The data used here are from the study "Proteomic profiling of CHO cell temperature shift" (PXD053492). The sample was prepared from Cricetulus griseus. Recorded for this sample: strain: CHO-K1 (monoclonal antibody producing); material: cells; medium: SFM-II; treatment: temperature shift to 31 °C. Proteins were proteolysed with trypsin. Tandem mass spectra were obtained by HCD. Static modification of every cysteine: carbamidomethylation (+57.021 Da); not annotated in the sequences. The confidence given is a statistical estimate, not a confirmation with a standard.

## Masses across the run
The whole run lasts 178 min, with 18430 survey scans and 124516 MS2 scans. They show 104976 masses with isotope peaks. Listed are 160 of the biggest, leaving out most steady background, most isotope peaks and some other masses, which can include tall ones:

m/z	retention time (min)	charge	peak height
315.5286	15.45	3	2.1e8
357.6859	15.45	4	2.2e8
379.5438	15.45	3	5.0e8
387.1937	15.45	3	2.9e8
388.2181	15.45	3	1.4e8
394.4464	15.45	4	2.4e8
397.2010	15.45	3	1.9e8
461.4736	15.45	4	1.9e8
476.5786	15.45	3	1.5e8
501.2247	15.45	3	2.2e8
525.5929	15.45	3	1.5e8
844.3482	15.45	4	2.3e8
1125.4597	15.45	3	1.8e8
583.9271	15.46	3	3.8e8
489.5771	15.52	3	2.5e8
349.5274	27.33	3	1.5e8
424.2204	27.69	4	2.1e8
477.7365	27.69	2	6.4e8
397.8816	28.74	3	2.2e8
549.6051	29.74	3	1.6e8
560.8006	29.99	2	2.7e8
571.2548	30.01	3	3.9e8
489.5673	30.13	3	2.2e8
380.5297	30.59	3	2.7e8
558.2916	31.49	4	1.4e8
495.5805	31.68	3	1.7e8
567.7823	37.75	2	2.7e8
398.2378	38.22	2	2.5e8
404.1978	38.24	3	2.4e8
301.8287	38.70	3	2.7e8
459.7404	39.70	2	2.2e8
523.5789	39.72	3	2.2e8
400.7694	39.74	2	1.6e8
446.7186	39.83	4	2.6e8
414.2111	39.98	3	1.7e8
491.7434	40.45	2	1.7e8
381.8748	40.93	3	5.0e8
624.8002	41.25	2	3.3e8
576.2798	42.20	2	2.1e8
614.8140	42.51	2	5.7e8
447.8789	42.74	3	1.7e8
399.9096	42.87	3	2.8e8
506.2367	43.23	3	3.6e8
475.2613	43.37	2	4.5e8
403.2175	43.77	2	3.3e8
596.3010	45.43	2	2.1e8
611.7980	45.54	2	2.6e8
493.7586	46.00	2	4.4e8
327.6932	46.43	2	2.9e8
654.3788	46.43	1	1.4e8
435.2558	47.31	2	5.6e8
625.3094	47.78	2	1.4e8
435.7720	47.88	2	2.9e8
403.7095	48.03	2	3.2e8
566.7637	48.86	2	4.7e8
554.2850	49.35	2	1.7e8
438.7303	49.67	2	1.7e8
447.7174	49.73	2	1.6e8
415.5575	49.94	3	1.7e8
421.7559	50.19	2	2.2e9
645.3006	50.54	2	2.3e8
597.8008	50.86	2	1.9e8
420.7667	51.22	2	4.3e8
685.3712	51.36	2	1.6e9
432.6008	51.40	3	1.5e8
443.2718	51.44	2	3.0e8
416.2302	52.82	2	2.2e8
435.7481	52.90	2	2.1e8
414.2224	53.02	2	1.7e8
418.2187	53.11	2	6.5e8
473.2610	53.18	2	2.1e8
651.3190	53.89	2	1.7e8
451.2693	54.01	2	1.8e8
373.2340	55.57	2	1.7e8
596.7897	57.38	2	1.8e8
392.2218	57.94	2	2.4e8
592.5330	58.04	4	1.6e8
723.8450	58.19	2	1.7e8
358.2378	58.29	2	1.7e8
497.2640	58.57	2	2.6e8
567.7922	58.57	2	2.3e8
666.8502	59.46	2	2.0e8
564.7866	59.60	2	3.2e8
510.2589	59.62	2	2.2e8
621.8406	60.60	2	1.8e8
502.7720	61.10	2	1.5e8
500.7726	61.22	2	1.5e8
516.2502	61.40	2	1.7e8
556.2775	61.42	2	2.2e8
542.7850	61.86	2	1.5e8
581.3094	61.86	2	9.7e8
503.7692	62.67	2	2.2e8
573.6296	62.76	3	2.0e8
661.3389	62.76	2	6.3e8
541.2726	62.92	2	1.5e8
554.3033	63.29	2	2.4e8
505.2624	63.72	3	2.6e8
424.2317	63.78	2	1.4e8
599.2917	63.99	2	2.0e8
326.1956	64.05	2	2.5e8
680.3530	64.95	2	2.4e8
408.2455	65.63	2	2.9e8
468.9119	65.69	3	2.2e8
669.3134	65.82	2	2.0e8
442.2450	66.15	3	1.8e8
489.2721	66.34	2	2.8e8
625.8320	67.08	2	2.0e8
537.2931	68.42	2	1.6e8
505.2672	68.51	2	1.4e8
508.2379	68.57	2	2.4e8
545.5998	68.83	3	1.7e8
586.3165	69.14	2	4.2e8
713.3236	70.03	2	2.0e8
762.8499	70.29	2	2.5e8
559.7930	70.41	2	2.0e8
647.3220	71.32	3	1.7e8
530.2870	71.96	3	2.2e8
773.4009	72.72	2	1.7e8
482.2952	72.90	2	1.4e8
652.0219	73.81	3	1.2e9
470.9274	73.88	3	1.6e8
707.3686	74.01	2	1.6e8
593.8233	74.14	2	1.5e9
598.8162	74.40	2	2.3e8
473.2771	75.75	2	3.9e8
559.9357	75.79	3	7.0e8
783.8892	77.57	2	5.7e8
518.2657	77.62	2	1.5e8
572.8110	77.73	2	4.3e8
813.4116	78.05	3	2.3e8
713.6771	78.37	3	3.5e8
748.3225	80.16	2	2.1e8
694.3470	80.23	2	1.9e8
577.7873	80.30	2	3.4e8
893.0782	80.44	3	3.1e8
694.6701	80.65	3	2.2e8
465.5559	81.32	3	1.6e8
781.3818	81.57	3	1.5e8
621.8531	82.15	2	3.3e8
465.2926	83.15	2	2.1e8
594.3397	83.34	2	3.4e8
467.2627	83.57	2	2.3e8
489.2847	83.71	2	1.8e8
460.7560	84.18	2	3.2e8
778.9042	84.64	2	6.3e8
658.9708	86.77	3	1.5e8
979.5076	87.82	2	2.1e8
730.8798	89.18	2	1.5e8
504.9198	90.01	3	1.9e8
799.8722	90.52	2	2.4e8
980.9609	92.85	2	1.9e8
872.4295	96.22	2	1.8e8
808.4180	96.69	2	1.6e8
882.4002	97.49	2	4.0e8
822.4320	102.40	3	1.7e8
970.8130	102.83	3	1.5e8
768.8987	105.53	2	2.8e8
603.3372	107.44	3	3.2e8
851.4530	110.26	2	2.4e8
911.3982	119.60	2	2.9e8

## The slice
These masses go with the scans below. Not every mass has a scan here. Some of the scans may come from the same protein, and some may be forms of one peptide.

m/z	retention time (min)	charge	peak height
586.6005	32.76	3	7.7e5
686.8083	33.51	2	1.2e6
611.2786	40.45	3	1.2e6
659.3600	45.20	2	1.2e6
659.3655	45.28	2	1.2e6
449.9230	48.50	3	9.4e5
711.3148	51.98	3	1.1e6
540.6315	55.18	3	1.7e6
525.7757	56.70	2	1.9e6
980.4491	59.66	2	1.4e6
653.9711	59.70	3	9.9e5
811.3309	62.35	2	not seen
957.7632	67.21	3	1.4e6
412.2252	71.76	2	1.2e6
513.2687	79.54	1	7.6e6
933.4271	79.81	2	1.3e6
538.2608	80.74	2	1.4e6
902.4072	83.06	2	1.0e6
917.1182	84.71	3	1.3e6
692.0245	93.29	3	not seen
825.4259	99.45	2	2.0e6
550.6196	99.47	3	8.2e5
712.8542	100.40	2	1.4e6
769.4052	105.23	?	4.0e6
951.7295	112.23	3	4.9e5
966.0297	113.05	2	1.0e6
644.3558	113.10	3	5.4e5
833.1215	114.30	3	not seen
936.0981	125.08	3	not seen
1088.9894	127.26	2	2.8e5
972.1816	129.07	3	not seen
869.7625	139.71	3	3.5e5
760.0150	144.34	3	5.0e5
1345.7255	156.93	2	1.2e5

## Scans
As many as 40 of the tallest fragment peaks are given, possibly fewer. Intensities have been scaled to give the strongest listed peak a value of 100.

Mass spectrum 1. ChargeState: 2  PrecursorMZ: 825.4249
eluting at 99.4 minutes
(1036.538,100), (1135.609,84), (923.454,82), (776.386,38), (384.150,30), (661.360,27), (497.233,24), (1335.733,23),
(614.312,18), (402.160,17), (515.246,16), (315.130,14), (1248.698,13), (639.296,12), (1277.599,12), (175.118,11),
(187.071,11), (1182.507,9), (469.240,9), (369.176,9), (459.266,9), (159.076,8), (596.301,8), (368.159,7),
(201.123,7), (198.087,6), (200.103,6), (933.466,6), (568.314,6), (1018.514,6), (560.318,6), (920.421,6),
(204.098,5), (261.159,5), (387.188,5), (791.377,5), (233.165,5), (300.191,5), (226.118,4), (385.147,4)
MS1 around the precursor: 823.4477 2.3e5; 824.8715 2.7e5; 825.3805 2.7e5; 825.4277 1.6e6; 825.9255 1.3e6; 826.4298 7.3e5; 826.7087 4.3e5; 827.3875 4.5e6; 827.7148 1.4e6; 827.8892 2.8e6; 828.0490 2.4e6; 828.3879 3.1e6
Candidate sequences:
1. DAQSLVLFDTTGQVR (prob. 99%)
Annotation: {"a2": 159.076, "y1": 175.118, "b2": 187.071, "internal-AQ": 200.103, "internal-SL": 201.123, "internal-LF-CO": 233.165, "internal-LF": 261.159, "internal-SLV": 300.191, "b3": 315.130, "b4-H2O": 384.150, "b4": 402.160, "y4": 459.266, "b5-H2O": 497.233, "b5": 515.246, "y5": 560.318, "y10^2": 568.314, "b6-H2O": 596.301, "b6": 614.312, "y6": 661.360, "y7": 776.386, "y8": 923.454, "y9-H2O": 1018.514, "y9": 1036.538, "y10": 1135.609, "y11": 1248.698, "y12": 1335.733}

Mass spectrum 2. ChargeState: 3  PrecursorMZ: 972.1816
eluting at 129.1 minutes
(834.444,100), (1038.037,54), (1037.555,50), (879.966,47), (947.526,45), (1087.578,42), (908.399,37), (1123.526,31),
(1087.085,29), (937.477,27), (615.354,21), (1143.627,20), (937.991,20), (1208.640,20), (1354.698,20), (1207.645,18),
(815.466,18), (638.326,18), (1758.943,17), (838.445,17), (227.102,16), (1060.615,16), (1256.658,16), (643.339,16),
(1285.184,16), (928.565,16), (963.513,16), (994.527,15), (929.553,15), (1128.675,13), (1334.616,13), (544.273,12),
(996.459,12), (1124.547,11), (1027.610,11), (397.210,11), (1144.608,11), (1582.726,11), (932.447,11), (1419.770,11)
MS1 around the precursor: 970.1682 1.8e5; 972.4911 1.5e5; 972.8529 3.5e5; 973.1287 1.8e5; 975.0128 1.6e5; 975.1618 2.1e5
Candidate sequences:
1. VVFGPELVSLDPEEQFTVLSLSAGRPK (prob. 90%)
Annotation: {"internal-GPEL": 397.210, "y6": 615.354, "y8": 815.466, "y16^2": 879.966, "y9": 928.565, "y17^2": 937.477, "y10": 1027.610, "y19^2": 1037.555, "y20^2": 1087.085, "y20^2 isotope": 1087.578, "y11": 1128.675, "y21^2": 1143.627, "y23^2": 1256.658, "y24^2": 1285.184, "y16": 1758.943}
Probably mixed in: LAM(ox)QEFM(ox)ILPVGASTFR, 2+, precursor 971.98. Ions: y6 638.326, y8 834.444, y9 947.526, b8 996.459, y10 1060.615, y11 1207.645

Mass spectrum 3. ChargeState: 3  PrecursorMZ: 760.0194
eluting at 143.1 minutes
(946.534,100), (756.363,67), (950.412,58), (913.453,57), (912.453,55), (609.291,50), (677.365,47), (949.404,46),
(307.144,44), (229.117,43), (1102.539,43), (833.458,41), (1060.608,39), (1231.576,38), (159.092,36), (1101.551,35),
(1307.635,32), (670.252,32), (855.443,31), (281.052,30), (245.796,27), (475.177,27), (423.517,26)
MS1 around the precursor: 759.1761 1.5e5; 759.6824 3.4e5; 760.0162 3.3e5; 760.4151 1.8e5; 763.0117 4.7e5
Candidate sequences: none found

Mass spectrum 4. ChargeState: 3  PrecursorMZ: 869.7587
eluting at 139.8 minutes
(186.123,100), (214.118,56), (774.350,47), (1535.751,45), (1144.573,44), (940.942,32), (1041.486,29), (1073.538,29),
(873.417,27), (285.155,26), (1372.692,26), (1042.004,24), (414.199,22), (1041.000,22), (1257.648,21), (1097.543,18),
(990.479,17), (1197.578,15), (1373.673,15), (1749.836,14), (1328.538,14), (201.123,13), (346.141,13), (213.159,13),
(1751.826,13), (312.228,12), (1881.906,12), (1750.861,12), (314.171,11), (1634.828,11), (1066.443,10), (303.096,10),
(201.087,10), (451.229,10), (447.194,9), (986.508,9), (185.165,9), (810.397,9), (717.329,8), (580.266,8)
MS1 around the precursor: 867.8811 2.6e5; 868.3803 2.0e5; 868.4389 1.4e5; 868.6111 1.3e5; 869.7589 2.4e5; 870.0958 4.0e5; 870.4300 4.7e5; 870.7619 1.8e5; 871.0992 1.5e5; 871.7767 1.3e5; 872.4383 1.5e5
Candidate sequences:
1. NVAELTVMDVYDIASLVGHEFER (prob. 99%)
Annotation: {"internal-LV-CO": 185.165, "a2": 186.123, "internal-AE": 201.087, "internal-TV": 201.123, "internal-LV": 213.159, "b2": 214.118, "b3": 285.155, "internal-AEL": 314.171, "internal-VMD": 346.141, "b4": 414.199, "y3": 451.229, "y4": 580.266, "y5": 717.329, "y6": 774.350, "y7": 873.417, "y16^2": 940.942, "y8": 986.508, "y17^2": 990.479, "y18^2": 1041.000, "y9": 1073.538, "y19^2": 1097.543, "y10": 1144.573, "y21^2": 1197.578, "y11": 1257.648, "y12": 1372.692, "y13": 1535.751, "y14": 1634.828, "y15": 1749.836}

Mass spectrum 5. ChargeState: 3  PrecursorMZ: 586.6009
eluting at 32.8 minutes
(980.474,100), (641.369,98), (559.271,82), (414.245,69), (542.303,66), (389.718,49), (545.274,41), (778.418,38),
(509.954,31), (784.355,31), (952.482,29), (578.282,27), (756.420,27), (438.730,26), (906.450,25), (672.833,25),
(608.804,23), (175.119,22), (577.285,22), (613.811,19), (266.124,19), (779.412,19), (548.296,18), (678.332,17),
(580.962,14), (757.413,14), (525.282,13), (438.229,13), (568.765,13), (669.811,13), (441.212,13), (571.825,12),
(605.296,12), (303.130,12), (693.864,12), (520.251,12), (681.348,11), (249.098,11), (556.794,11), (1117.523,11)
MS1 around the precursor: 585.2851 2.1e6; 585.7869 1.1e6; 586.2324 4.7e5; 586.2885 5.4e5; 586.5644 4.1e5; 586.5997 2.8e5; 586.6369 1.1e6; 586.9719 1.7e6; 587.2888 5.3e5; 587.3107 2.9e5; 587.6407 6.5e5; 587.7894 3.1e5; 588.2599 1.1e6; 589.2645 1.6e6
Candidate sequences:
1. EGDTENTGDHGVLAAGSK (prob. 60%)
Annotation: {"y12^2": 556.794, "y13-NH3^2": 605.296, "y13^2": 613.811, "y14-NH3^2": 669.811, "y14^2": 678.332}

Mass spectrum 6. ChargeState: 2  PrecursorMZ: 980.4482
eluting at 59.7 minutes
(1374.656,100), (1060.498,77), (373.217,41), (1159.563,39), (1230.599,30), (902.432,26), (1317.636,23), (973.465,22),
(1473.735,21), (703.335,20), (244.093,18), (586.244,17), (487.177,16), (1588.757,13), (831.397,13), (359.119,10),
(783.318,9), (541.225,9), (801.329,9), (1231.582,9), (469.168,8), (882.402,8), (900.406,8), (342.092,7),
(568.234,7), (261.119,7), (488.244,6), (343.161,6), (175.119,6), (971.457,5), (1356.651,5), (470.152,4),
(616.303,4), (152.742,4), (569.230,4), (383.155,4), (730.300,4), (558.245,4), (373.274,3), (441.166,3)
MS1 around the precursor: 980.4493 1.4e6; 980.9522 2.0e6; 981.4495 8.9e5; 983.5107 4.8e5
Candidate sequences:
1. GADQDVGSAVSAAQSQDPTR (prob. 99%)
Annotation: {"y1": 175.119, "b3": 244.093, "internal-QDV": 343.161, "internal-DQD": 359.119, "y3": 373.217, "b5-H2O": 469.168, "b5-NH3": 470.152, "b5": 487.177, "y4": 488.244, "b6-H2O": 568.234, "b6": 586.244, "y5": 616.303, "y6": 703.335, "b8": 730.300, "b9-H2O": 783.318, "b9": 801.329, "y7": 831.397, "b10-H2O": 882.402, "b10": 900.406, "y8": 902.432, "precursor-H2O^2": 971.457, "y9": 973.465, "y10": 1060.498, "y11": 1159.563, "y12": 1230.599, "y13": 1317.636, "y14-H2O": 1356.651, "y14": 1374.656, "y15": 1473.735, "y16": 1588.757}

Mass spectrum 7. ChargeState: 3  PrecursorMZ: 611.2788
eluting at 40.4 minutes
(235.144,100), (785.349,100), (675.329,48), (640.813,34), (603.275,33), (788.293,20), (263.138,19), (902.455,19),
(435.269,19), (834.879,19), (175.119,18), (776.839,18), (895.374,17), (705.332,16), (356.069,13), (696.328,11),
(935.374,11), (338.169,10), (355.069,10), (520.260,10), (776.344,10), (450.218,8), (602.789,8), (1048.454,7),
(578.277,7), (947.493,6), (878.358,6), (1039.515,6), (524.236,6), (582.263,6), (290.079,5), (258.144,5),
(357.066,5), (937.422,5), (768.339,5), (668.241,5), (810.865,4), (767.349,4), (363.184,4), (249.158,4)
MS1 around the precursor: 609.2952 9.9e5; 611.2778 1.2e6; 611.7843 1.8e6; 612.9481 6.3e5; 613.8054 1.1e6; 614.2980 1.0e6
Candidate sequences:
1. YVCEGPSHGGLPGASSEK (prob. 99%)
Annotation: {"a2": 235.144, "y2-H2O": 258.144, "b2": 263.138, "internal-CE": 290.079, "y7^2": 338.169, "y3": 363.184, "y4": 450.218, "y11^2": 520.260, "y6": 578.277, "y14^2": 640.813, "y7": 675.329, "y15-H2O^2": 696.328, "y15^2": 705.332, "y16-H2O^2": 776.344, "y16-NH3^2": 776.839, "y16^2": 785.349, "y17^2": 834.879, "y10": 902.455, "y11": 1039.515}

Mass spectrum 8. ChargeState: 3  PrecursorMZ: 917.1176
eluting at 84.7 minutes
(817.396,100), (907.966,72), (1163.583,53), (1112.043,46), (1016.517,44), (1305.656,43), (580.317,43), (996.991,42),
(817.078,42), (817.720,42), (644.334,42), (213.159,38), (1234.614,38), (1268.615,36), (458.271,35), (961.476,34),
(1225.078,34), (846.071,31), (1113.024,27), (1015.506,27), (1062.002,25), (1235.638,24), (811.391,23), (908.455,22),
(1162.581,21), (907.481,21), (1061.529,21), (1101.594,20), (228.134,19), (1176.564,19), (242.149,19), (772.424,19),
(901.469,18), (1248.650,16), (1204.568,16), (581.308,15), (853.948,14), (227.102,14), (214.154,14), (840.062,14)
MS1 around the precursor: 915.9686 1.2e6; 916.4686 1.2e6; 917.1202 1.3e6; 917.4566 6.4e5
Candidate sequences:
1. LVSPETEASEESLQFSLEKPATAER selected as M+1 (prob. 99%)
Annotation: {"b2": 213.159, "y6": 644.334, "y7": 772.424, "y23^3": 846.071, "y8": 901.469, "y17^2": 961.476, "y18^2": 996.991, "y19^2": 1061.529, "y10": 1101.594, "y20^2": 1112.043, "y21^2": 1176.564, "y22^2": 1225.078, "y11": 1248.650, "y23^2": 1268.615}

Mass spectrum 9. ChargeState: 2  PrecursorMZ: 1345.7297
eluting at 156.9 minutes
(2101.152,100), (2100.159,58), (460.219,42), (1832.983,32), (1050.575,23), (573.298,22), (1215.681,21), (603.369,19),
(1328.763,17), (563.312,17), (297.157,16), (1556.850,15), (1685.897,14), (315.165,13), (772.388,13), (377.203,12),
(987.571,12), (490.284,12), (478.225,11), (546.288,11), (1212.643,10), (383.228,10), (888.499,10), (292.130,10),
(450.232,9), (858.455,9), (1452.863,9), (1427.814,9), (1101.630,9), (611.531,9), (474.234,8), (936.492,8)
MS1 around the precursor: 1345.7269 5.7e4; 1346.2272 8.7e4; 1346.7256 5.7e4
Candidate sequences:
1. SVGAYLPAVFEEVLDLVDAVILTEK (prob. 99%)
Annotation: {"internal-GAY": 292.130, "b4-H2O": 297.157, "b4": 315.165, "y3": 377.203, "a5": 450.232, "b5-H2O": 460.219, "b5": 478.225, "y4": 490.284, "b6-H2O": 573.298, "y5": 603.369, "y8": 888.499, "y9": 987.571, "y19^2": 1050.575, "y11": 1215.681, "y12": 1328.763, "y13": 1427.814, "y14": 1556.850, "y15": 1685.897, "y16": 1832.983, "y19": 2100.159, "y19 isotope": 2101.152}

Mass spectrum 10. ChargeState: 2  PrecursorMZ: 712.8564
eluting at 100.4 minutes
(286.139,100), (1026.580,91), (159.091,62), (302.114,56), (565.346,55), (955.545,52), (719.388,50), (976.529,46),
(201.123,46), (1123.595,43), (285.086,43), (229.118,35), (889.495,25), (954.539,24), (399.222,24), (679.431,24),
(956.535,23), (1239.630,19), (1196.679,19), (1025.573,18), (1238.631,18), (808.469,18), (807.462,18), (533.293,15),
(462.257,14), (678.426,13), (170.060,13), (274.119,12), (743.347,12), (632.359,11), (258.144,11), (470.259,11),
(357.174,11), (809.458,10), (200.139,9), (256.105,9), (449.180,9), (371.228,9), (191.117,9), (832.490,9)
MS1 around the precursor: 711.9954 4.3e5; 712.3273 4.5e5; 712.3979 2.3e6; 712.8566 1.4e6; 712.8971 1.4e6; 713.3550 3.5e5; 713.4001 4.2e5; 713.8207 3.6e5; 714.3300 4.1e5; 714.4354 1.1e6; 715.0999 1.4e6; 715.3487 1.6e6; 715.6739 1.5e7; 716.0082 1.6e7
Candidate sequences:
1. WDFSGISVASVEK (prob. 99%)
Annotation: {"Imm-W": 159.091, "y2-H2O": 258.144, "a2": 274.119, "b2": 302.114, "internal-ISVA": 371.228, "b3": 449.180, "y4": 462.257, "y5": 533.293, "y6": 632.359, "y7": 719.388, "y8": 832.490, "y9": 889.495, "y10": 976.529, "y11": 1123.595, "y12": 1238.631, "y12 isotope": 1239.630}
Probably mixed in: DLGLAFEIPAHIK, 2+, precursor 712.39. Ions: b2 229.118, b3 286.139, b4 399.222, b5 470.259, y5 565.346, y6 678.426, y8 954.539, y9 1025.573

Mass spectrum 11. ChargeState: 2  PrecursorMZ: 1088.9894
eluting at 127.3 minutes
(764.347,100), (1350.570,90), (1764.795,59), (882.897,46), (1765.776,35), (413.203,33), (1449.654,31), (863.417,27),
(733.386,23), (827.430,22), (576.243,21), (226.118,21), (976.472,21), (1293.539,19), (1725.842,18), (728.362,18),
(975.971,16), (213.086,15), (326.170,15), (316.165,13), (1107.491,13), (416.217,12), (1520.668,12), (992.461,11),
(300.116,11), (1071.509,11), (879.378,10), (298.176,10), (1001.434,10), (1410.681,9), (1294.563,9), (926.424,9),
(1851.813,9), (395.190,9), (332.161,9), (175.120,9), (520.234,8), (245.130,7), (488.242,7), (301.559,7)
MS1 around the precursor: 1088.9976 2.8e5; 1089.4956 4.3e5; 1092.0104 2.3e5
Candidate sequences:
1. DPLSPFAVGGEDLDPFGCQR (prob. 90%)
Annotation: {"y1": 175.120, "b2": 213.086, "internal-PF": 245.130, "a3": 298.176, "internal-PFA": 316.165, "b3": 326.170, "internal-SPF": 332.161, "b4-H2O": 395.190, "b4": 413.203, "y4": 520.234, "b7": 728.362, "y6": 764.347, "b8": 827.430, "y7": 879.378, "y16^2": 882.897, "y17^2": 926.424, "y8": 992.461, "y9": 1107.491, "y11": 1293.539, "y12": 1350.570, "y13": 1449.654, "y14": 1520.668, "y16": 1764.795, "y17": 1851.813}

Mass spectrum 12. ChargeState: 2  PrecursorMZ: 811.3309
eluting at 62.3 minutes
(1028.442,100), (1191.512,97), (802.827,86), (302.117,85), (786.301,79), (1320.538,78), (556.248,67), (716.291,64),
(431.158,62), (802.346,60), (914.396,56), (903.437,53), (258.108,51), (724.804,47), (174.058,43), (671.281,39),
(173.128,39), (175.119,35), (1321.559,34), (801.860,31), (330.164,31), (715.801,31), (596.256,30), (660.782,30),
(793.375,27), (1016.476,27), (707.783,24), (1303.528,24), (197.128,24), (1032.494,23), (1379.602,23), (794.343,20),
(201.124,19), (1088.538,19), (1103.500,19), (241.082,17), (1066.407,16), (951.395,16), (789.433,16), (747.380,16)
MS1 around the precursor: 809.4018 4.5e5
Candidate sequences:
1. (ac)-MQEYNKDDMSYR (prob. 99%)
Annotation: {"b1": 174.058, "y1": 175.119, "internal-QE": 258.108, "b2": 302.117, "b3": 431.158, "y4": 556.248, "y9^2": 596.256, "y10^2": 660.782, "y5": 671.281, "y11-H2O^2": 715.801, "y11-NH3^2": 716.291, "y11^2": 724.804, "y6": 786.301, "precursor-NH3^2": 802.827, "y7": 914.396, "b7": 951.395, "y8": 1028.442, "b8": 1066.407, "y9": 1191.512, "y10-NH3": 1303.528, "y10": 1320.538}

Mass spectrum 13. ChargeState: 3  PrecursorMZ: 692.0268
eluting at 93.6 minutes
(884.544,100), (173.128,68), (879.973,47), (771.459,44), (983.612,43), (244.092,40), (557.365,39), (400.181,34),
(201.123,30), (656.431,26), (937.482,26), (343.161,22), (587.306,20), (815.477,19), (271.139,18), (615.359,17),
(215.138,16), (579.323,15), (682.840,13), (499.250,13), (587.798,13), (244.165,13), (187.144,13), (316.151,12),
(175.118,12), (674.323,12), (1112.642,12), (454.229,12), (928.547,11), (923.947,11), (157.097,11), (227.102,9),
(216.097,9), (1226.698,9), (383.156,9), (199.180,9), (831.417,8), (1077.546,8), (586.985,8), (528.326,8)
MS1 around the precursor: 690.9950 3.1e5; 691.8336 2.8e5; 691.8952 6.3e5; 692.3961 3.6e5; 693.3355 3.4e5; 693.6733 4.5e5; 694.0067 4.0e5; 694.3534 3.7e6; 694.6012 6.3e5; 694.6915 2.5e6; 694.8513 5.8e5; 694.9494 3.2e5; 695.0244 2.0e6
Against scan 2, this peptide measures about 840.46 Da lighter. Recurring here: scan 2's y6, y8, y9, y16^2 and y17^2.
Candidate sequences:
1. SLDPEEQFTVLSLSAGRPK (prob. 90%)
Annotation: {"a2": 173.128, "b2": 201.123, "internal-SAG": 216.097, "y2": 244.165, "b3": 316.151, "y5": 528.326, "y16^3": 586.985, "y6": 615.359, "y8": 815.477, "y16^2": 879.973, "y9": 928.547, "y17^2": 937.482}

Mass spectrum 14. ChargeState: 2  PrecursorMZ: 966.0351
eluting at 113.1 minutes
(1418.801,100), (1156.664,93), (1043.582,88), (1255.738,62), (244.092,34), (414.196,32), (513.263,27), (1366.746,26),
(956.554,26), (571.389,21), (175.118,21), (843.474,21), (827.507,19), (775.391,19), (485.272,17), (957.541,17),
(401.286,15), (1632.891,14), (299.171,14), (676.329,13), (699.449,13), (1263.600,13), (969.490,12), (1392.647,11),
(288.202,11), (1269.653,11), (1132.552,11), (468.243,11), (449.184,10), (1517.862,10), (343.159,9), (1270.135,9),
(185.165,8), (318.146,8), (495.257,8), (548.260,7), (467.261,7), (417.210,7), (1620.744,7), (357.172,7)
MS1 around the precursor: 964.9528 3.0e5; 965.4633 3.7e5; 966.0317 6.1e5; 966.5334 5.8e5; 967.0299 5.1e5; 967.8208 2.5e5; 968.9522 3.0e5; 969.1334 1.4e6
Candidate sequences:
1. GIQDVYVLSEQQGLLLR (prob. 99%)
Annotation: {"y1": 175.118, "internal-QD": 244.092, "y2": 288.202, "b3": 299.171, "internal-QDV": 343.159, "y3": 401.286, "b4": 414.196, "a5": 485.272, "b5-H2O": 495.257, "b5": 513.263, "y5": 571.389, "b6": 676.329, "y6": 699.449, "b7": 775.391, "y7": 827.507, "y8": 956.554, "y9": 1043.582, "y10": 1156.664, "y11": 1255.738, "y12": 1418.801, "y13": 1517.862, "y14": 1632.891}

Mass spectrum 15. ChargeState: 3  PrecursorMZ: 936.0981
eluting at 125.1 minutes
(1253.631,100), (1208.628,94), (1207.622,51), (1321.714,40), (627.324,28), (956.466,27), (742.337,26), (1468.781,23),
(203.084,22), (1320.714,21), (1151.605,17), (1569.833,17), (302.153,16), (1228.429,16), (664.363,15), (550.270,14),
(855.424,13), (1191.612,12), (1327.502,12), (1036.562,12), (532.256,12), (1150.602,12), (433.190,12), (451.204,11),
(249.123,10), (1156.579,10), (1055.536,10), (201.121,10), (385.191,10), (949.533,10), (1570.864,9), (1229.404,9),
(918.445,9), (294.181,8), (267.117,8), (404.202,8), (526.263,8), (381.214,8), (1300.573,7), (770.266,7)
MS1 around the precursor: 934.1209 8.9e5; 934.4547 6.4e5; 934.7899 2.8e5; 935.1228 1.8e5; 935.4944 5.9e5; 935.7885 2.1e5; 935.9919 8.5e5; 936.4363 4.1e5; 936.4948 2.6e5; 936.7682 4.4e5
Candidate sequences:
1. MYSSDDALDDDVLLPTVTLSETSYR (prob. 90%)
Annotation: {"a2": 267.117, "y4": 526.263, "y11^2": 627.324, "y6": 742.337, "b7": 770.266, "y7": 855.424, "y8": 956.466, "y9": 1055.536, "y10": 1156.579, "b11": 1228.429, "y11": 1253.631, "b12": 1327.502}

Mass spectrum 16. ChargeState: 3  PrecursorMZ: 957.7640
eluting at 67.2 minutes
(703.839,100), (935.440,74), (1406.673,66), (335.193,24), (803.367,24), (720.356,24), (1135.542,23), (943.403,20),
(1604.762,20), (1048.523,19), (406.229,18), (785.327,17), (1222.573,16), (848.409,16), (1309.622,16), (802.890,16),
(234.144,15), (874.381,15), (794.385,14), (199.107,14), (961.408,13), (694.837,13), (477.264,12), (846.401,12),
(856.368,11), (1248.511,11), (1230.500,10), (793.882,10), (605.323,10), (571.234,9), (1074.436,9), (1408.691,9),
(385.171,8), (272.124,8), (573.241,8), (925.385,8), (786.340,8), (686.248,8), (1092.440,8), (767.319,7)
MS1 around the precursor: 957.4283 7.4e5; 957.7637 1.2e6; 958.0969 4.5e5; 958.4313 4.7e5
Candidate sequences:
1. EATTGEDVASMSSPTPSSSLSQDQAATSK selected as M+1 (prob. 99%)
Annotation: {"internal-PT": 199.107, "y2": 234.144, "internal-SSP": 272.124, "y3": 335.193, "b4-H2O": 385.171, "y4": 406.229, "y5": 477.264, "b6-H2O": 571.234, "y6": 605.323, "y14-H2O^2": 694.837, "y14^2": 703.839, "y7": 720.356, "b8-H2O": 785.327, "y16-H2O^2": 793.882, "y16-NH3^2": 794.385, "y16^2": 802.890, "y17^2": 846.401, "y8": 848.409, "b9-H2O": 856.368, "b9": 874.381, "y9": 935.440, "b10-H2O": 943.403, "b10": 961.408, "y10": 1048.523, "b11-H2O": 1074.436, "b11": 1092.440, "y11": 1135.542, "y12": 1222.573, "b13-H2O": 1248.511, "y13": 1309.622, "y14": 1406.673, "y16": 1604.762}

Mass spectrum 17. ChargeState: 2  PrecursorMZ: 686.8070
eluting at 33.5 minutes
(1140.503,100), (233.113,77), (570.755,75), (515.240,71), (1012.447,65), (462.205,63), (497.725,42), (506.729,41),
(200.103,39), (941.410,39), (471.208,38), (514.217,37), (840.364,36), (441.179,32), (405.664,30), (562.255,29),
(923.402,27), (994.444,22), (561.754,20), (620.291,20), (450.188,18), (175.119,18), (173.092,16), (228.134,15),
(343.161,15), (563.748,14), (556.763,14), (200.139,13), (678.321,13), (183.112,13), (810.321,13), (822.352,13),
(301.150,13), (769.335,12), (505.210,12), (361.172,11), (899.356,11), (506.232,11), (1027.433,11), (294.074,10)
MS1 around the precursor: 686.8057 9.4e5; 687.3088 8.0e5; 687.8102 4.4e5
Candidate sequences:
1. LPCHSSSATAQVD (prob. 99%)
Annotation: {"internal-AT": 173.092, "internal-AQ": 200.103, "internal-QV-CO": 200.139, "internal-QV": 228.134, "y2": 233.113, "internal-TAQ": 301.150, "y3-H2O": 343.161, "y3": 361.172, "b9-H2O^2": 462.205, "b9^2": 471.208, "b10-H2O^2": 497.725, "b10^2": 506.729, "y5-H2O": 515.240, "b11-H2O^2": 561.754, "b11-NH3^2": 562.255, "b11^2": 570.755, "b12^2": 620.291, "b7": 769.335, "b8-H2O": 822.352, "b8": 840.364, "b9-H2O": 923.402, "b9": 941.410, "b10-H2O": 994.444, "b10": 1012.447, "b11": 1140.503}

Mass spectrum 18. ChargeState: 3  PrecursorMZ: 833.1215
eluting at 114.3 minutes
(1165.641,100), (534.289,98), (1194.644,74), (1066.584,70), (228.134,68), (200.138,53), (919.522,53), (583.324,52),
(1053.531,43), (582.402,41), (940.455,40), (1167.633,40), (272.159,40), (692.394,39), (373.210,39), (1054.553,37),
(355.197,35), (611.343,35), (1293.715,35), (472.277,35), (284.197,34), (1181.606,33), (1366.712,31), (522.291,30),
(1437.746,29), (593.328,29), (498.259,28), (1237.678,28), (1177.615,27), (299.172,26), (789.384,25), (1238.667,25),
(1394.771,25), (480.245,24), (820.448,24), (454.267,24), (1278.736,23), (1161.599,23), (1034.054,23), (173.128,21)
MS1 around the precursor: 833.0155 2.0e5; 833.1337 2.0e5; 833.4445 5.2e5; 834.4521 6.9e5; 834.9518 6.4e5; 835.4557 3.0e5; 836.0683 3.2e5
Candidate sequences:
1. LGIFPSNYVEVLPEDEIPKPIK (prob. 60%)
Annotation: {"b3": 284.197, "y5": 582.402, "y10^2": 583.324, "y18^2": 1034.054, "y10": 1165.641, "b21-NH3^2": 1167.633, "y11": 1278.736}
Probably mixed in: SALTVQFVQGIFVEK, 2+, precursor 833.46. Ions: b3 272.159, b4 373.210, b5 472.277, y4 522.291, y6 692.394, y8 919.522, y11 1293.715, y12 1394.771

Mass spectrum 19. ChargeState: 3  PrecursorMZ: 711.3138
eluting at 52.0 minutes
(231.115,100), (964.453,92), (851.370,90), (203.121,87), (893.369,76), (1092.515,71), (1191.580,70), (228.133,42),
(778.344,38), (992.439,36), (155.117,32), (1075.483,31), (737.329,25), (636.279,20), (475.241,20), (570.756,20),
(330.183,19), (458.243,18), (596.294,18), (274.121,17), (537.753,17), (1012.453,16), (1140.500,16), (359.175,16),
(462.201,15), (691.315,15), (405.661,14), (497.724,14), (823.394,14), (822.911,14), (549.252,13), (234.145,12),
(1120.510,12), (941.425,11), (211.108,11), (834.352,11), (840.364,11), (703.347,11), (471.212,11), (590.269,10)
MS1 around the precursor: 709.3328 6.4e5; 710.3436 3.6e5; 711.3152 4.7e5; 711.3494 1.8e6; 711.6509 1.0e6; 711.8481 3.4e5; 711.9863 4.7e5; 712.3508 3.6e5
Compared with scan 17, this peptide measures about 759.32 Da heavier. Recurring here: scan 17's b8, b9, b9^2, b10, b11 and b11^2. Shifted by that mass: scan 17's y2 to 992.439 (y9 here), y3 to 1120.510 (y10 here).
Candidate sequences:
1. LPCHSSSATAQVDSTDWGGR (prob. 90%)
Annotation: {"b9-H2O^2": 462.201, "b9^2": 471.212, "y4": 475.241, "b10-H2O^2": 497.724, "b11^2": 570.756, "y5": 590.269, "y6": 691.315, "y7": 778.344, "b8": 840.364, "y8": 893.369, "b9": 941.425, "y9": 992.439, "b10": 1012.453, "y10": 1120.510, "b11": 1140.500}

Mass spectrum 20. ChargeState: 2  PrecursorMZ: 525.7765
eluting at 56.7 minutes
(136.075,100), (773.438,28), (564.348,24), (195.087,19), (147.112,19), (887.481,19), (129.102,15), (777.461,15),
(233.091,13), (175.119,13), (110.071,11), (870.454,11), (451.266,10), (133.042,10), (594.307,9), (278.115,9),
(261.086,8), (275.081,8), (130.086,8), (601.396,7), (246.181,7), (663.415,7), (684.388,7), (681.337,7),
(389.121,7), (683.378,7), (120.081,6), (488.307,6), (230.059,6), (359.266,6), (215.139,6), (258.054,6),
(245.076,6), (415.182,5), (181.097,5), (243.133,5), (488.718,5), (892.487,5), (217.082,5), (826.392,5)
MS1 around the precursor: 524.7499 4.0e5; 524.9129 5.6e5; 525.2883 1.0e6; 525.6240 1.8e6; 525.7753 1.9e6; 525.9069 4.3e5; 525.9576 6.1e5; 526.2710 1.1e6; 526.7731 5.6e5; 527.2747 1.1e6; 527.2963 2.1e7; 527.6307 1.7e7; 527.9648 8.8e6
Candidate sequences:
1. YNGDIEIVK (prob. 99%)
Annotation: {"y1-H2O": 129.102, "y1-NH3": 130.086, "Imm-Y": 136.075, "y1": 147.112, "internal-IE-CO": 215.139, "internal-IE": 243.133, "y2": 246.181, "b2-NH3": 261.086, "b2": 278.115, "y3": 359.266, "internal-GDIE": 415.182, "y4": 488.307, "y5": 601.396, "y7": 773.438, "y8-NH3": 870.454, "y8": 887.481}

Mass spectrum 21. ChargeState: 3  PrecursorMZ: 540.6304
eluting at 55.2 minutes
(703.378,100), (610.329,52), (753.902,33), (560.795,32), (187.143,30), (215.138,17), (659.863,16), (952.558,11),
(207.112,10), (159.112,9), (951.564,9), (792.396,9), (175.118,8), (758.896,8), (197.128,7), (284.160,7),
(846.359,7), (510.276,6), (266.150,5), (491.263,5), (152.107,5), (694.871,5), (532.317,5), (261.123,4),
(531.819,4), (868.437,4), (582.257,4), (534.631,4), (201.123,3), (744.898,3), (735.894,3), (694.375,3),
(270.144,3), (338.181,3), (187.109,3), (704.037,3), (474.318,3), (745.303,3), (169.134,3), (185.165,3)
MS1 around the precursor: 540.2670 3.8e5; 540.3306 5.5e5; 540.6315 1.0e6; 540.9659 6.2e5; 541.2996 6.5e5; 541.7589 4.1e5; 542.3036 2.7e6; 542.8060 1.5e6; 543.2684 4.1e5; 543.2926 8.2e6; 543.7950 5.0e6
Candidate sequences:
1. LTSVVTARPFGTQSR (prob. 99%)
Annotation: {"internal-SV-CO": 159.112, "y1": 175.118, "internal-SV": 187.109, "a2": 187.143, "b2-H2O": 197.128, "internal-VT": 201.123, "b2": 215.138, "b3-H2O": 284.160, "y9^2": 510.276, "precursor-H2O^3": 534.631, "y10^2": 560.795, "y11^2": 610.329, "y12^2": 659.863, "y13-H2O^2": 694.375, "y13-NH3^2": 694.871, "y13^2": 703.378, "y14-H2O^2": 744.898, "y14^2": 753.902, "y7": 792.396}

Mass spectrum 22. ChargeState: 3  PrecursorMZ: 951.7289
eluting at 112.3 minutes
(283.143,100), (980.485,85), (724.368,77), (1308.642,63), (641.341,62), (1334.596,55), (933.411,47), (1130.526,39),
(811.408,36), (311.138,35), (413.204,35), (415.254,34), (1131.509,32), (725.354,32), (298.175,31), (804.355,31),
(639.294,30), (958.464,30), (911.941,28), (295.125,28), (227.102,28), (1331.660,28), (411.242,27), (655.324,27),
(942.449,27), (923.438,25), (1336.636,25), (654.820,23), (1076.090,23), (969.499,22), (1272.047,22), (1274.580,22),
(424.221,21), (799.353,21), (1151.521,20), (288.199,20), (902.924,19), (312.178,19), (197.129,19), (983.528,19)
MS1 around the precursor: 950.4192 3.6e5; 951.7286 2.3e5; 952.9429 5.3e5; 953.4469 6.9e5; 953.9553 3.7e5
Candidate sequences:
1. FYEEEEN(deam)GGFWEGFGDFSPTDVHR selected as M+1 (prob. 75%)
2. FYEEEENGGFWEGFGDFSPTDVHR selected as M+2 (prob. 15%)
A deamidated peptide is hard to tell from a heavier isotope of the unmodified one.
Annotation under the best match: {"a2": 283.143, "b2": 311.138, "y2": 312.178, "y3": 411.242, "y11^2": 639.294, "y6": 724.368, "y7": 811.408, "y8": 958.464, "y10": 1130.526, "y12": 1334.596}

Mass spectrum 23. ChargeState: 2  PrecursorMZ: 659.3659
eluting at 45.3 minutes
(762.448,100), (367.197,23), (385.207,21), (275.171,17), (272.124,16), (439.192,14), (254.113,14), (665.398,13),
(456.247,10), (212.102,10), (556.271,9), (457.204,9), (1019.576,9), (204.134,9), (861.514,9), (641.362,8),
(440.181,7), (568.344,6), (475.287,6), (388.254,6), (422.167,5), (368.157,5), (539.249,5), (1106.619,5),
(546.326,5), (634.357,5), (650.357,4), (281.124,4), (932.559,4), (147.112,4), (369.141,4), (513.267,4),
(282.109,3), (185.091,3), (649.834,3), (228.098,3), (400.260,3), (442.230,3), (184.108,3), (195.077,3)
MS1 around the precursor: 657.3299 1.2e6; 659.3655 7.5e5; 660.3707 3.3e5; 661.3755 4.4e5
Candidate sequences:
1. NPSSAVPPPAGPVK (prob. 90%)
Annotation: {"y1": 147.112, "a2": 184.108, "internal-PS": 185.091, "b2-NH3": 195.077, "b2": 212.102, "internal-PSS-H2O": 254.113, "internal-PSS": 272.124, "b3-H2O": 281.124, "b3-NH3": 282.109, "b4-H2O": 368.157, "b4-NH3": 369.141, "y4": 400.260, "b5-H2O": 439.192, "b5-NH3": 440.181, "internal-PSSAV": 442.230, "b5": 457.204, "b6-NH3": 539.249, "b6": 556.271, "y6": 568.344, "precursor-H2O^2": 650.357, "y7": 665.398, "y8": 762.448, "y9": 861.514, "y10": 932.559, "y11": 1019.576, "y12": 1106.619}

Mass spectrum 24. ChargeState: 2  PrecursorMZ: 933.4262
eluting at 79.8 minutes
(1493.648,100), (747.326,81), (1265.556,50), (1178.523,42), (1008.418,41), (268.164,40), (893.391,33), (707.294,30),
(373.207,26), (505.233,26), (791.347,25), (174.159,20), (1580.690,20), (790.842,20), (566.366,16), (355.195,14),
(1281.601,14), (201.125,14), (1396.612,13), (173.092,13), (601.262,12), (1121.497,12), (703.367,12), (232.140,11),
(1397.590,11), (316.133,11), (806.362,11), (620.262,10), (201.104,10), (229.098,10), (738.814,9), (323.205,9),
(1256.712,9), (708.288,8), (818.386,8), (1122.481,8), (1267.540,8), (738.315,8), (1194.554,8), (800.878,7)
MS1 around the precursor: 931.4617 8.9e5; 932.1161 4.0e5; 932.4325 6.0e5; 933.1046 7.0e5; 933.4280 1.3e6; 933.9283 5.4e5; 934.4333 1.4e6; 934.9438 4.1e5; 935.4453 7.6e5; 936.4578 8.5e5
Candidate sequences:
1. ATLSPMSGLDSVSDSGEGR (prob. 99%)
Annotation: {"b2": 173.092, "internal-PM-CO": 201.104, "internal-PM": 229.098, "y2": 232.140, "b3-H2O": 268.164, "internal-SPM": 316.133, "b4-H2O": 355.195, "b4": 373.207, "y5": 505.233, "internal-PMSGLD": 601.262, "y6": 620.262, "y7": 707.294, "y15-H2O^2": 738.315, "y15-NH3^2": 738.814, "y15^2": 747.326, "y16^2": 790.842, "y16^2 isotope": 791.347, "y8": 806.362, "y9": 893.391, "y10": 1008.418, "y11": 1121.497, "y12": 1178.523, "y13": 1265.556, "y14": 1396.612, "y15": 1493.648, "y16": 1580.690}

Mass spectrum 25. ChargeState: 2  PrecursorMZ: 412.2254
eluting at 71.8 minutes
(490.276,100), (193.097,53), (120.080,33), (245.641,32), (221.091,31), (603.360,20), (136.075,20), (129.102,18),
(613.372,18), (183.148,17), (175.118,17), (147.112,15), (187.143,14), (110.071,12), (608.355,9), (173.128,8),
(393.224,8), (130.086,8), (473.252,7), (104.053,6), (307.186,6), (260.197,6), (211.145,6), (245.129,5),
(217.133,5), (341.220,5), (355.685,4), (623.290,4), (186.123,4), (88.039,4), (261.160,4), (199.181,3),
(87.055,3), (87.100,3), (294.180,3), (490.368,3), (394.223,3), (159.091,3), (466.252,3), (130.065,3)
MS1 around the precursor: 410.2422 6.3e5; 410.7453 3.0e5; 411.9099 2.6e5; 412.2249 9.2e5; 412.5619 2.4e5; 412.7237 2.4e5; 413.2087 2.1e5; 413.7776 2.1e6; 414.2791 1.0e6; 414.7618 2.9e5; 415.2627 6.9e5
Candidate sequences:
1. GYLPFAR (prob. 95%)
Annotation: {"Imm-F": 120.080, "Imm-Y": 136.075, "y1": 175.118, "internal-LP-CO": 183.148, "a2": 193.097, "internal-LP": 211.145, "internal-PF-CO": 217.133, "b2": 221.091, "internal-PF": 245.129, "y4^2": 245.641, "y3": 393.224, "y4-NH3": 473.252, "y4": 490.276, "y5": 603.360}

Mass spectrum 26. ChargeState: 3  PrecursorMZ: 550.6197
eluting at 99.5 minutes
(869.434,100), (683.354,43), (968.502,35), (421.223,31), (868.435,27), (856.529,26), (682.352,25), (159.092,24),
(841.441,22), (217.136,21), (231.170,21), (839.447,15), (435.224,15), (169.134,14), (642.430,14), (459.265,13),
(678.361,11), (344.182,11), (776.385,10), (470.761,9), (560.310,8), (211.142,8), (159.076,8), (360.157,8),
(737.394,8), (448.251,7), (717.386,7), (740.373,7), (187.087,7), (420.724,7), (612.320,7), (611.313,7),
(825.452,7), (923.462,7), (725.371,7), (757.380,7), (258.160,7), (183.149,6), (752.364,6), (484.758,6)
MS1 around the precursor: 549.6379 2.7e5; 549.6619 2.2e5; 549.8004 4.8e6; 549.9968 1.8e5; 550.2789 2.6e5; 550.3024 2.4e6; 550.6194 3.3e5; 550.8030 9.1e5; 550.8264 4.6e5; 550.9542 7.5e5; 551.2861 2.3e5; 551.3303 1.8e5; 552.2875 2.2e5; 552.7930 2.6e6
The same neutral mass as scan 1, in a different charge state and at about the same time. Shared peaks include that scan's y4, y5, y7 and y8.
Candidate sequences:
1. DAQSLVLFDTTGQVR (prob. 90%)
Annotation: {"a2": 159.076, "y4": 459.265, "y5": 560.310, "y7": 776.385, "y8": 923.462}

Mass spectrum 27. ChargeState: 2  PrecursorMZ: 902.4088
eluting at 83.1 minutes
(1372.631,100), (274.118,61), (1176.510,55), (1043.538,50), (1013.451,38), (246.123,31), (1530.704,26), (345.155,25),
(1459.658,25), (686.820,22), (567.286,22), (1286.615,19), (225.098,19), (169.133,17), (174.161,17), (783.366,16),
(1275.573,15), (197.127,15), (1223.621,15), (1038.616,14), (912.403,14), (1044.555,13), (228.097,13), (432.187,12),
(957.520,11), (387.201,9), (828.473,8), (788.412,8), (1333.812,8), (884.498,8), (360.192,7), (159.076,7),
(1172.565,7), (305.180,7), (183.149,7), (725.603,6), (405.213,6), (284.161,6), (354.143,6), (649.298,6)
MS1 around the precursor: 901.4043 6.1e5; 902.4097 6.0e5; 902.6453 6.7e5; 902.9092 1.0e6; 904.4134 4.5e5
Candidate sequences:
1. SWASPVYTETDGTFSR (prob. 99%)
Annotation: {"internal-AS": 159.076, "internal-PV-CO": 169.133, "internal-PV": 197.127, "a2": 246.123, "b2": 274.118, "internal-SPV": 284.161, "b3": 345.155, "internal-PVY": 360.192, "b4": 432.187, "y5": 567.286, "y12^2": 686.820, "y7": 783.366, "y8": 912.403, "y9": 1013.451, "y10": 1176.510, "y11": 1275.573, "y12": 1372.631, "y13": 1459.658, "y14": 1530.704}

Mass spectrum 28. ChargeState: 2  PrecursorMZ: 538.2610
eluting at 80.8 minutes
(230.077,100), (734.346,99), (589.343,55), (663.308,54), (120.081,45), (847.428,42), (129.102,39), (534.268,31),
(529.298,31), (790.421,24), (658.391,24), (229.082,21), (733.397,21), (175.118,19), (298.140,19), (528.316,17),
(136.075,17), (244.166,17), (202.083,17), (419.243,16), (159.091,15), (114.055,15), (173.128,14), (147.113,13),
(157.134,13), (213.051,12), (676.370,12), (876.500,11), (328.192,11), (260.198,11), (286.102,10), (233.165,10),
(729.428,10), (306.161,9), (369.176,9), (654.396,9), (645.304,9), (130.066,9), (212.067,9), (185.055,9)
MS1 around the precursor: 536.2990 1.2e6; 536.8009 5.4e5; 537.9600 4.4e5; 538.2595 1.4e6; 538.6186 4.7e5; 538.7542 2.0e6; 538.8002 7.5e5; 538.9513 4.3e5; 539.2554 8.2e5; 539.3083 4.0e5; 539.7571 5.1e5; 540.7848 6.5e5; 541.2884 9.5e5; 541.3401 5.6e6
Candidate sequences:
1. (ac)-ADGGGSPFLGR (prob. 99%)
Annotation: {"b1": 114.055, "Imm-F": 120.081, "y1": 175.118, "internal-GGS": 202.083, "b2": 229.082, "internal-DGG": 230.077, "b3": 286.102, "y3-NH3": 328.192, "y5": 589.343, "y6": 676.370, "y7": 733.397, "y8": 790.421, "y9": 847.428}

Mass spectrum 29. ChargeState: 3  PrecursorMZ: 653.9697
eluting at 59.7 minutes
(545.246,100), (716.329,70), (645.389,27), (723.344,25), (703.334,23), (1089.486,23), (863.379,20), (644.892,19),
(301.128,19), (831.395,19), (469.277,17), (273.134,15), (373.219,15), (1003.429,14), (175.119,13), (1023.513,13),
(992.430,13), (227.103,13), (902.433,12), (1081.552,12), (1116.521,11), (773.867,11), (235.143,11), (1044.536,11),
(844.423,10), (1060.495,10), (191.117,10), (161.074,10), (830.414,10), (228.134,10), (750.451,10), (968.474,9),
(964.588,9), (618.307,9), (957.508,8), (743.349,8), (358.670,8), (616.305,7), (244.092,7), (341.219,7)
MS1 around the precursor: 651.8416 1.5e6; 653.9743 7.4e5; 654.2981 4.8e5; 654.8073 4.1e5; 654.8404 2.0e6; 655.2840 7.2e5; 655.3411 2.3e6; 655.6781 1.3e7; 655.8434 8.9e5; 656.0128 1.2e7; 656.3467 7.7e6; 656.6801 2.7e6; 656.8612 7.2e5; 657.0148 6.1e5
The same neutral mass as scan 6, at another charge and at about the same time. Recurring here: that scan's b3, y1, y3, y5, y6, y7, y8 and y10.
Candidate sequences:
1. GADQDVGSAVSAAQSQDPTR (prob. 90%)
Annotation: {"y1": 175.119, "b3": 244.092, "y3": 373.219, "y5": 616.305, "y6": 703.334, "y7": 831.395, "y8": 902.433, "y10": 1060.495}

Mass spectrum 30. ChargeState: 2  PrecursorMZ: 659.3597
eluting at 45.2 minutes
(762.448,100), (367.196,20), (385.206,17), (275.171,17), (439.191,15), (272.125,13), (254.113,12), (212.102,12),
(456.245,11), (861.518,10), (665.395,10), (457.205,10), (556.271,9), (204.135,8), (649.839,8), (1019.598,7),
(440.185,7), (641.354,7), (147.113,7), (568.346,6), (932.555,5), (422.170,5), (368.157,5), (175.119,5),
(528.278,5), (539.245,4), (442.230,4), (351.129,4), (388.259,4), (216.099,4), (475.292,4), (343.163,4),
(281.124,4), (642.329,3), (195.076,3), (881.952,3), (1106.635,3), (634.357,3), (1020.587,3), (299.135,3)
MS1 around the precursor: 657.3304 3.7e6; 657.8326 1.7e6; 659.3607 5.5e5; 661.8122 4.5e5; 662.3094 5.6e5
The same precursor as scan 23 and at about the same time. The peaks in common include scan 23's y1, y6, y7, y8, y9, y10, y11 and y12.
Candidate sequences:
1. NPSSAVPPPAGPVK (prob. 99%)
Annotation: {"y1": 147.113, "b2-NH3": 195.076, "b2": 212.102, "internal-PSS-H2O": 254.113, "internal-PSS": 272.125, "b3-H2O": 281.124, "b3": 299.135, "internal-PSSA": 343.163, "b4-H2O": 368.157, "b5-H2O": 439.191, "internal-PSSAV": 442.230, "b5": 457.205, "a6": 528.278, "b6-NH3": 539.245, "b6": 556.271, "y6": 568.346, "y7": 665.395, "y8": 762.448, "y9": 861.518, "y10": 932.555, "y11": 1019.598, "y12": 1106.635}

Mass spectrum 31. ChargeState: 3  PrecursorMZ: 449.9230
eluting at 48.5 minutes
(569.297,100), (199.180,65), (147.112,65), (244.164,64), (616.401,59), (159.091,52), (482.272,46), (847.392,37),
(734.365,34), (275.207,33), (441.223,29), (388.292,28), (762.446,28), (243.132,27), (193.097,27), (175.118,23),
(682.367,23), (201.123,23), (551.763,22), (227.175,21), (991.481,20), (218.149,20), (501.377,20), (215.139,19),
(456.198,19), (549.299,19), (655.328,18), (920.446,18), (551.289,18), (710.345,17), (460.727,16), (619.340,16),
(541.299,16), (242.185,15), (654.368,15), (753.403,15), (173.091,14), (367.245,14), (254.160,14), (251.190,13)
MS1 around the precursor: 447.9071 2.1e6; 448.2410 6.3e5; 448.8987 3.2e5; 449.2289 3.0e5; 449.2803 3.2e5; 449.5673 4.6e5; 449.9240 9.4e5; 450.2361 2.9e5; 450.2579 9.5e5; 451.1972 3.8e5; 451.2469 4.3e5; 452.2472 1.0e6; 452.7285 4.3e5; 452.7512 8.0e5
Candidate sequences:
1. RPIDSYDILKK (prob. 99%)
Annotation: {"y1": 147.112, "b3-H2O^2": 175.118, "internal-IL-CO": 199.180, "internal-IL": 227.175, "internal-LK": 242.185, "y4^2": 251.190, "b2": 254.160, "y2": 275.207, "b3": 367.245, "y3": 388.292, "b4": 482.272, "y4": 501.377, "b5-H2O": 551.289, "b5": 569.297, "y5": 616.401, "b7": 847.392}

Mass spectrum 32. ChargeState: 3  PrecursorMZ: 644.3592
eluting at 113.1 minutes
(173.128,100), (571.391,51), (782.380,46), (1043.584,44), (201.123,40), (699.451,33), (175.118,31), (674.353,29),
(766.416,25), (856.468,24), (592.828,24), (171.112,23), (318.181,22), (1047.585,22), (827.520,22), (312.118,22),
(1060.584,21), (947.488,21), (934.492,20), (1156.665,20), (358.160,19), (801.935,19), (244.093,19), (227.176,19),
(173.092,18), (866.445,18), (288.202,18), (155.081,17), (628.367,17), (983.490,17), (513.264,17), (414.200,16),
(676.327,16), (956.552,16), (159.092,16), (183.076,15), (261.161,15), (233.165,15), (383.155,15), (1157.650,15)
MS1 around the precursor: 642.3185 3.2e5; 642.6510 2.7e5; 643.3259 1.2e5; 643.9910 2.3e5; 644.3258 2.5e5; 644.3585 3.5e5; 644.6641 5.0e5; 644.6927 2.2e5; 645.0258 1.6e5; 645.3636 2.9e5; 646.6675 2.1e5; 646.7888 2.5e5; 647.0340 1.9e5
The same neutral mass as scan 14, at another charge and at about the same time. Shared peaks include that scan's b6, y1, y2, y5, y6, y8, y9 and y10.
Candidate sequences:
1. GIQDVYVLSEQQGLLLR (prob. 99%)
Annotation: {"b2": 171.112, "y1": 175.118, "y2": 288.202, "b4": 414.200, "b5": 513.264, "y5": 571.391, "y11^2": 628.367, "b6": 676.327, "y6": 699.451, "y8": 956.552, "y9": 1043.584, "y10": 1156.665}

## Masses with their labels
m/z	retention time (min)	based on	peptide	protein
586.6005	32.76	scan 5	EGDTENTGDHGVLAAGSK (uncertain)	Tp53bp1, if the peptide is right
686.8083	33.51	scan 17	LPCHSSSATAQVD	Sorbin and SH3 domain containing 3 (A0A8C2MM24)
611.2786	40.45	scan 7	YVCEGPSHGGLPGASSEK	Nuclear factor NF-kappa-B p105 subunit (A0A061IK11)
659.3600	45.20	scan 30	NPSSAVPPPAGPVK	Lmo7
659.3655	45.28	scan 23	NPSSAVPPPAGPVK	Lmo7
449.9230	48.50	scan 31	RPIDSYDILKK	Lmo7
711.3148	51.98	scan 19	LPCHSSSATAQVDSTDWGGR	Sorbin and SH3 domain containing 3 (A0A8C2MM24)
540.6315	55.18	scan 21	LTSVVTARPFGTQSR	Lmo7
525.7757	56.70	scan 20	YNGDIEIVK	Lmo7
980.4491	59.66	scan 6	GADQDVGSAVSAAQSQDPTR	Eif2b4
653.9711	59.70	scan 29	GADQDVGSAVSAAQSQDPTR	Eif2b4
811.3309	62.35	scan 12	(ac)-MQEYNKDDMSYR	Lmo7
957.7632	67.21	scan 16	EATTGEDVASMSSPTPSSSLSQDQAATSK selected as M+1	Lmo7
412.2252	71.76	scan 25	GYLPFAR	Sesn2
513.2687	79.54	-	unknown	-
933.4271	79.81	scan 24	ATLSPMSGLDSVSDSGEGR	Lmo7
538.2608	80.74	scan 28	(ac)-ADGGGSPFLGR	Sorbin and SH3 domain containing 3 (A0A8C2MM24)
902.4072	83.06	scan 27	SWASPVYTETDGTFSR	Lmo7
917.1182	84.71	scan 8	LVSPETEASEESLQFSLEKPATAER selected as M+1	Tp53bp1
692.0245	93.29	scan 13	SLDPEEQFTVLSLSAGRPK	Major vault protein (A0A061IB55)
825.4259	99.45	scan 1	DAQSLVLFDTTGQVR	Major vault protein (A0A061IB55)
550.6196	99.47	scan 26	DAQSLVLFDTTGQVR	Major vault protein (A0A061IB55)
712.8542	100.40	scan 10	WDFSGISVASVEK	Lmo7
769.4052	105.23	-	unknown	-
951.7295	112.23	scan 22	FYEEEEN(deam)GGFWEGFGDFSPTDVHR selected as M+1 (uncertain)	Nuclear factor NF-kappa-B p105 subunit (A0A061IK11)
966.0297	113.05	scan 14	GIQDVYVLSEQQGLLLR	Major vault protein (A0A061IB55)
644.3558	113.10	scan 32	GIQDVYVLSEQQGLLLR	Major vault protein (A0A061IB55)
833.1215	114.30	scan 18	LGIFPSNYVEVLPEDEIPKPIK (uncertain)	Sorbin and SH3 domain containing 3 (A0A8C2MM24), if the peptide is right
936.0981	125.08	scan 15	MYSSDDALDDDVLLPTVTLSETSYR	Lmo7
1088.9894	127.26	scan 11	DPLSPFAVGGEDLDPFGCQR	Psmf1
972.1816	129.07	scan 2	VVFGPELVSLDPEEQFTVLSLSAGRPK	Major vault protein (A0A061IB55)
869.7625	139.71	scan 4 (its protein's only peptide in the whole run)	NVAELTVMDVYDIASLVGHEFER	Rilpl1 (rests on one peptide)
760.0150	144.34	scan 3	unknown	-
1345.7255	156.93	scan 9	SVGAYLPAVFEEVLDLVDAVILTEK	Major vault protein (A0A061IB55)

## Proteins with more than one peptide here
- Scans 1, 2, 9, 13, 14, 26 and 32: 5 peptides of Major vault protein (H671_3g9035, A0A061IB55). These scans cover residues 84-98, 216-240, 335-351 and 496-522 of its 877 residues.
- Scans 7 and 22: 2 peptides of Nuclear factor NF-kappa-B p105 subunit (H671_1g2191, A0A061IK11). These scans cover residues 223-240 and 448-471 of its 1137 residues.
- Scans 10, 12, 15, 16, 20, 21, 23, 24, 27, 30 and 31: 10 peptides of LIM domain only protein 7 isoform X2 (Lmo7, A0A9J7HDT4). These scans cover residues 1-12, 57-72, 180-204, 327-341, 358-366, 394-441, 478-490, 867-877 and 1032-1045 of its 1152 residues.
- Scans 17, 19 and 28: 3 peptides of Sorbin and SH3 domain containing 3 (A0A8C2MM24). These scans cover residues 408-418 and 604-623 of its 736 residues. Scan 18 may belong here too.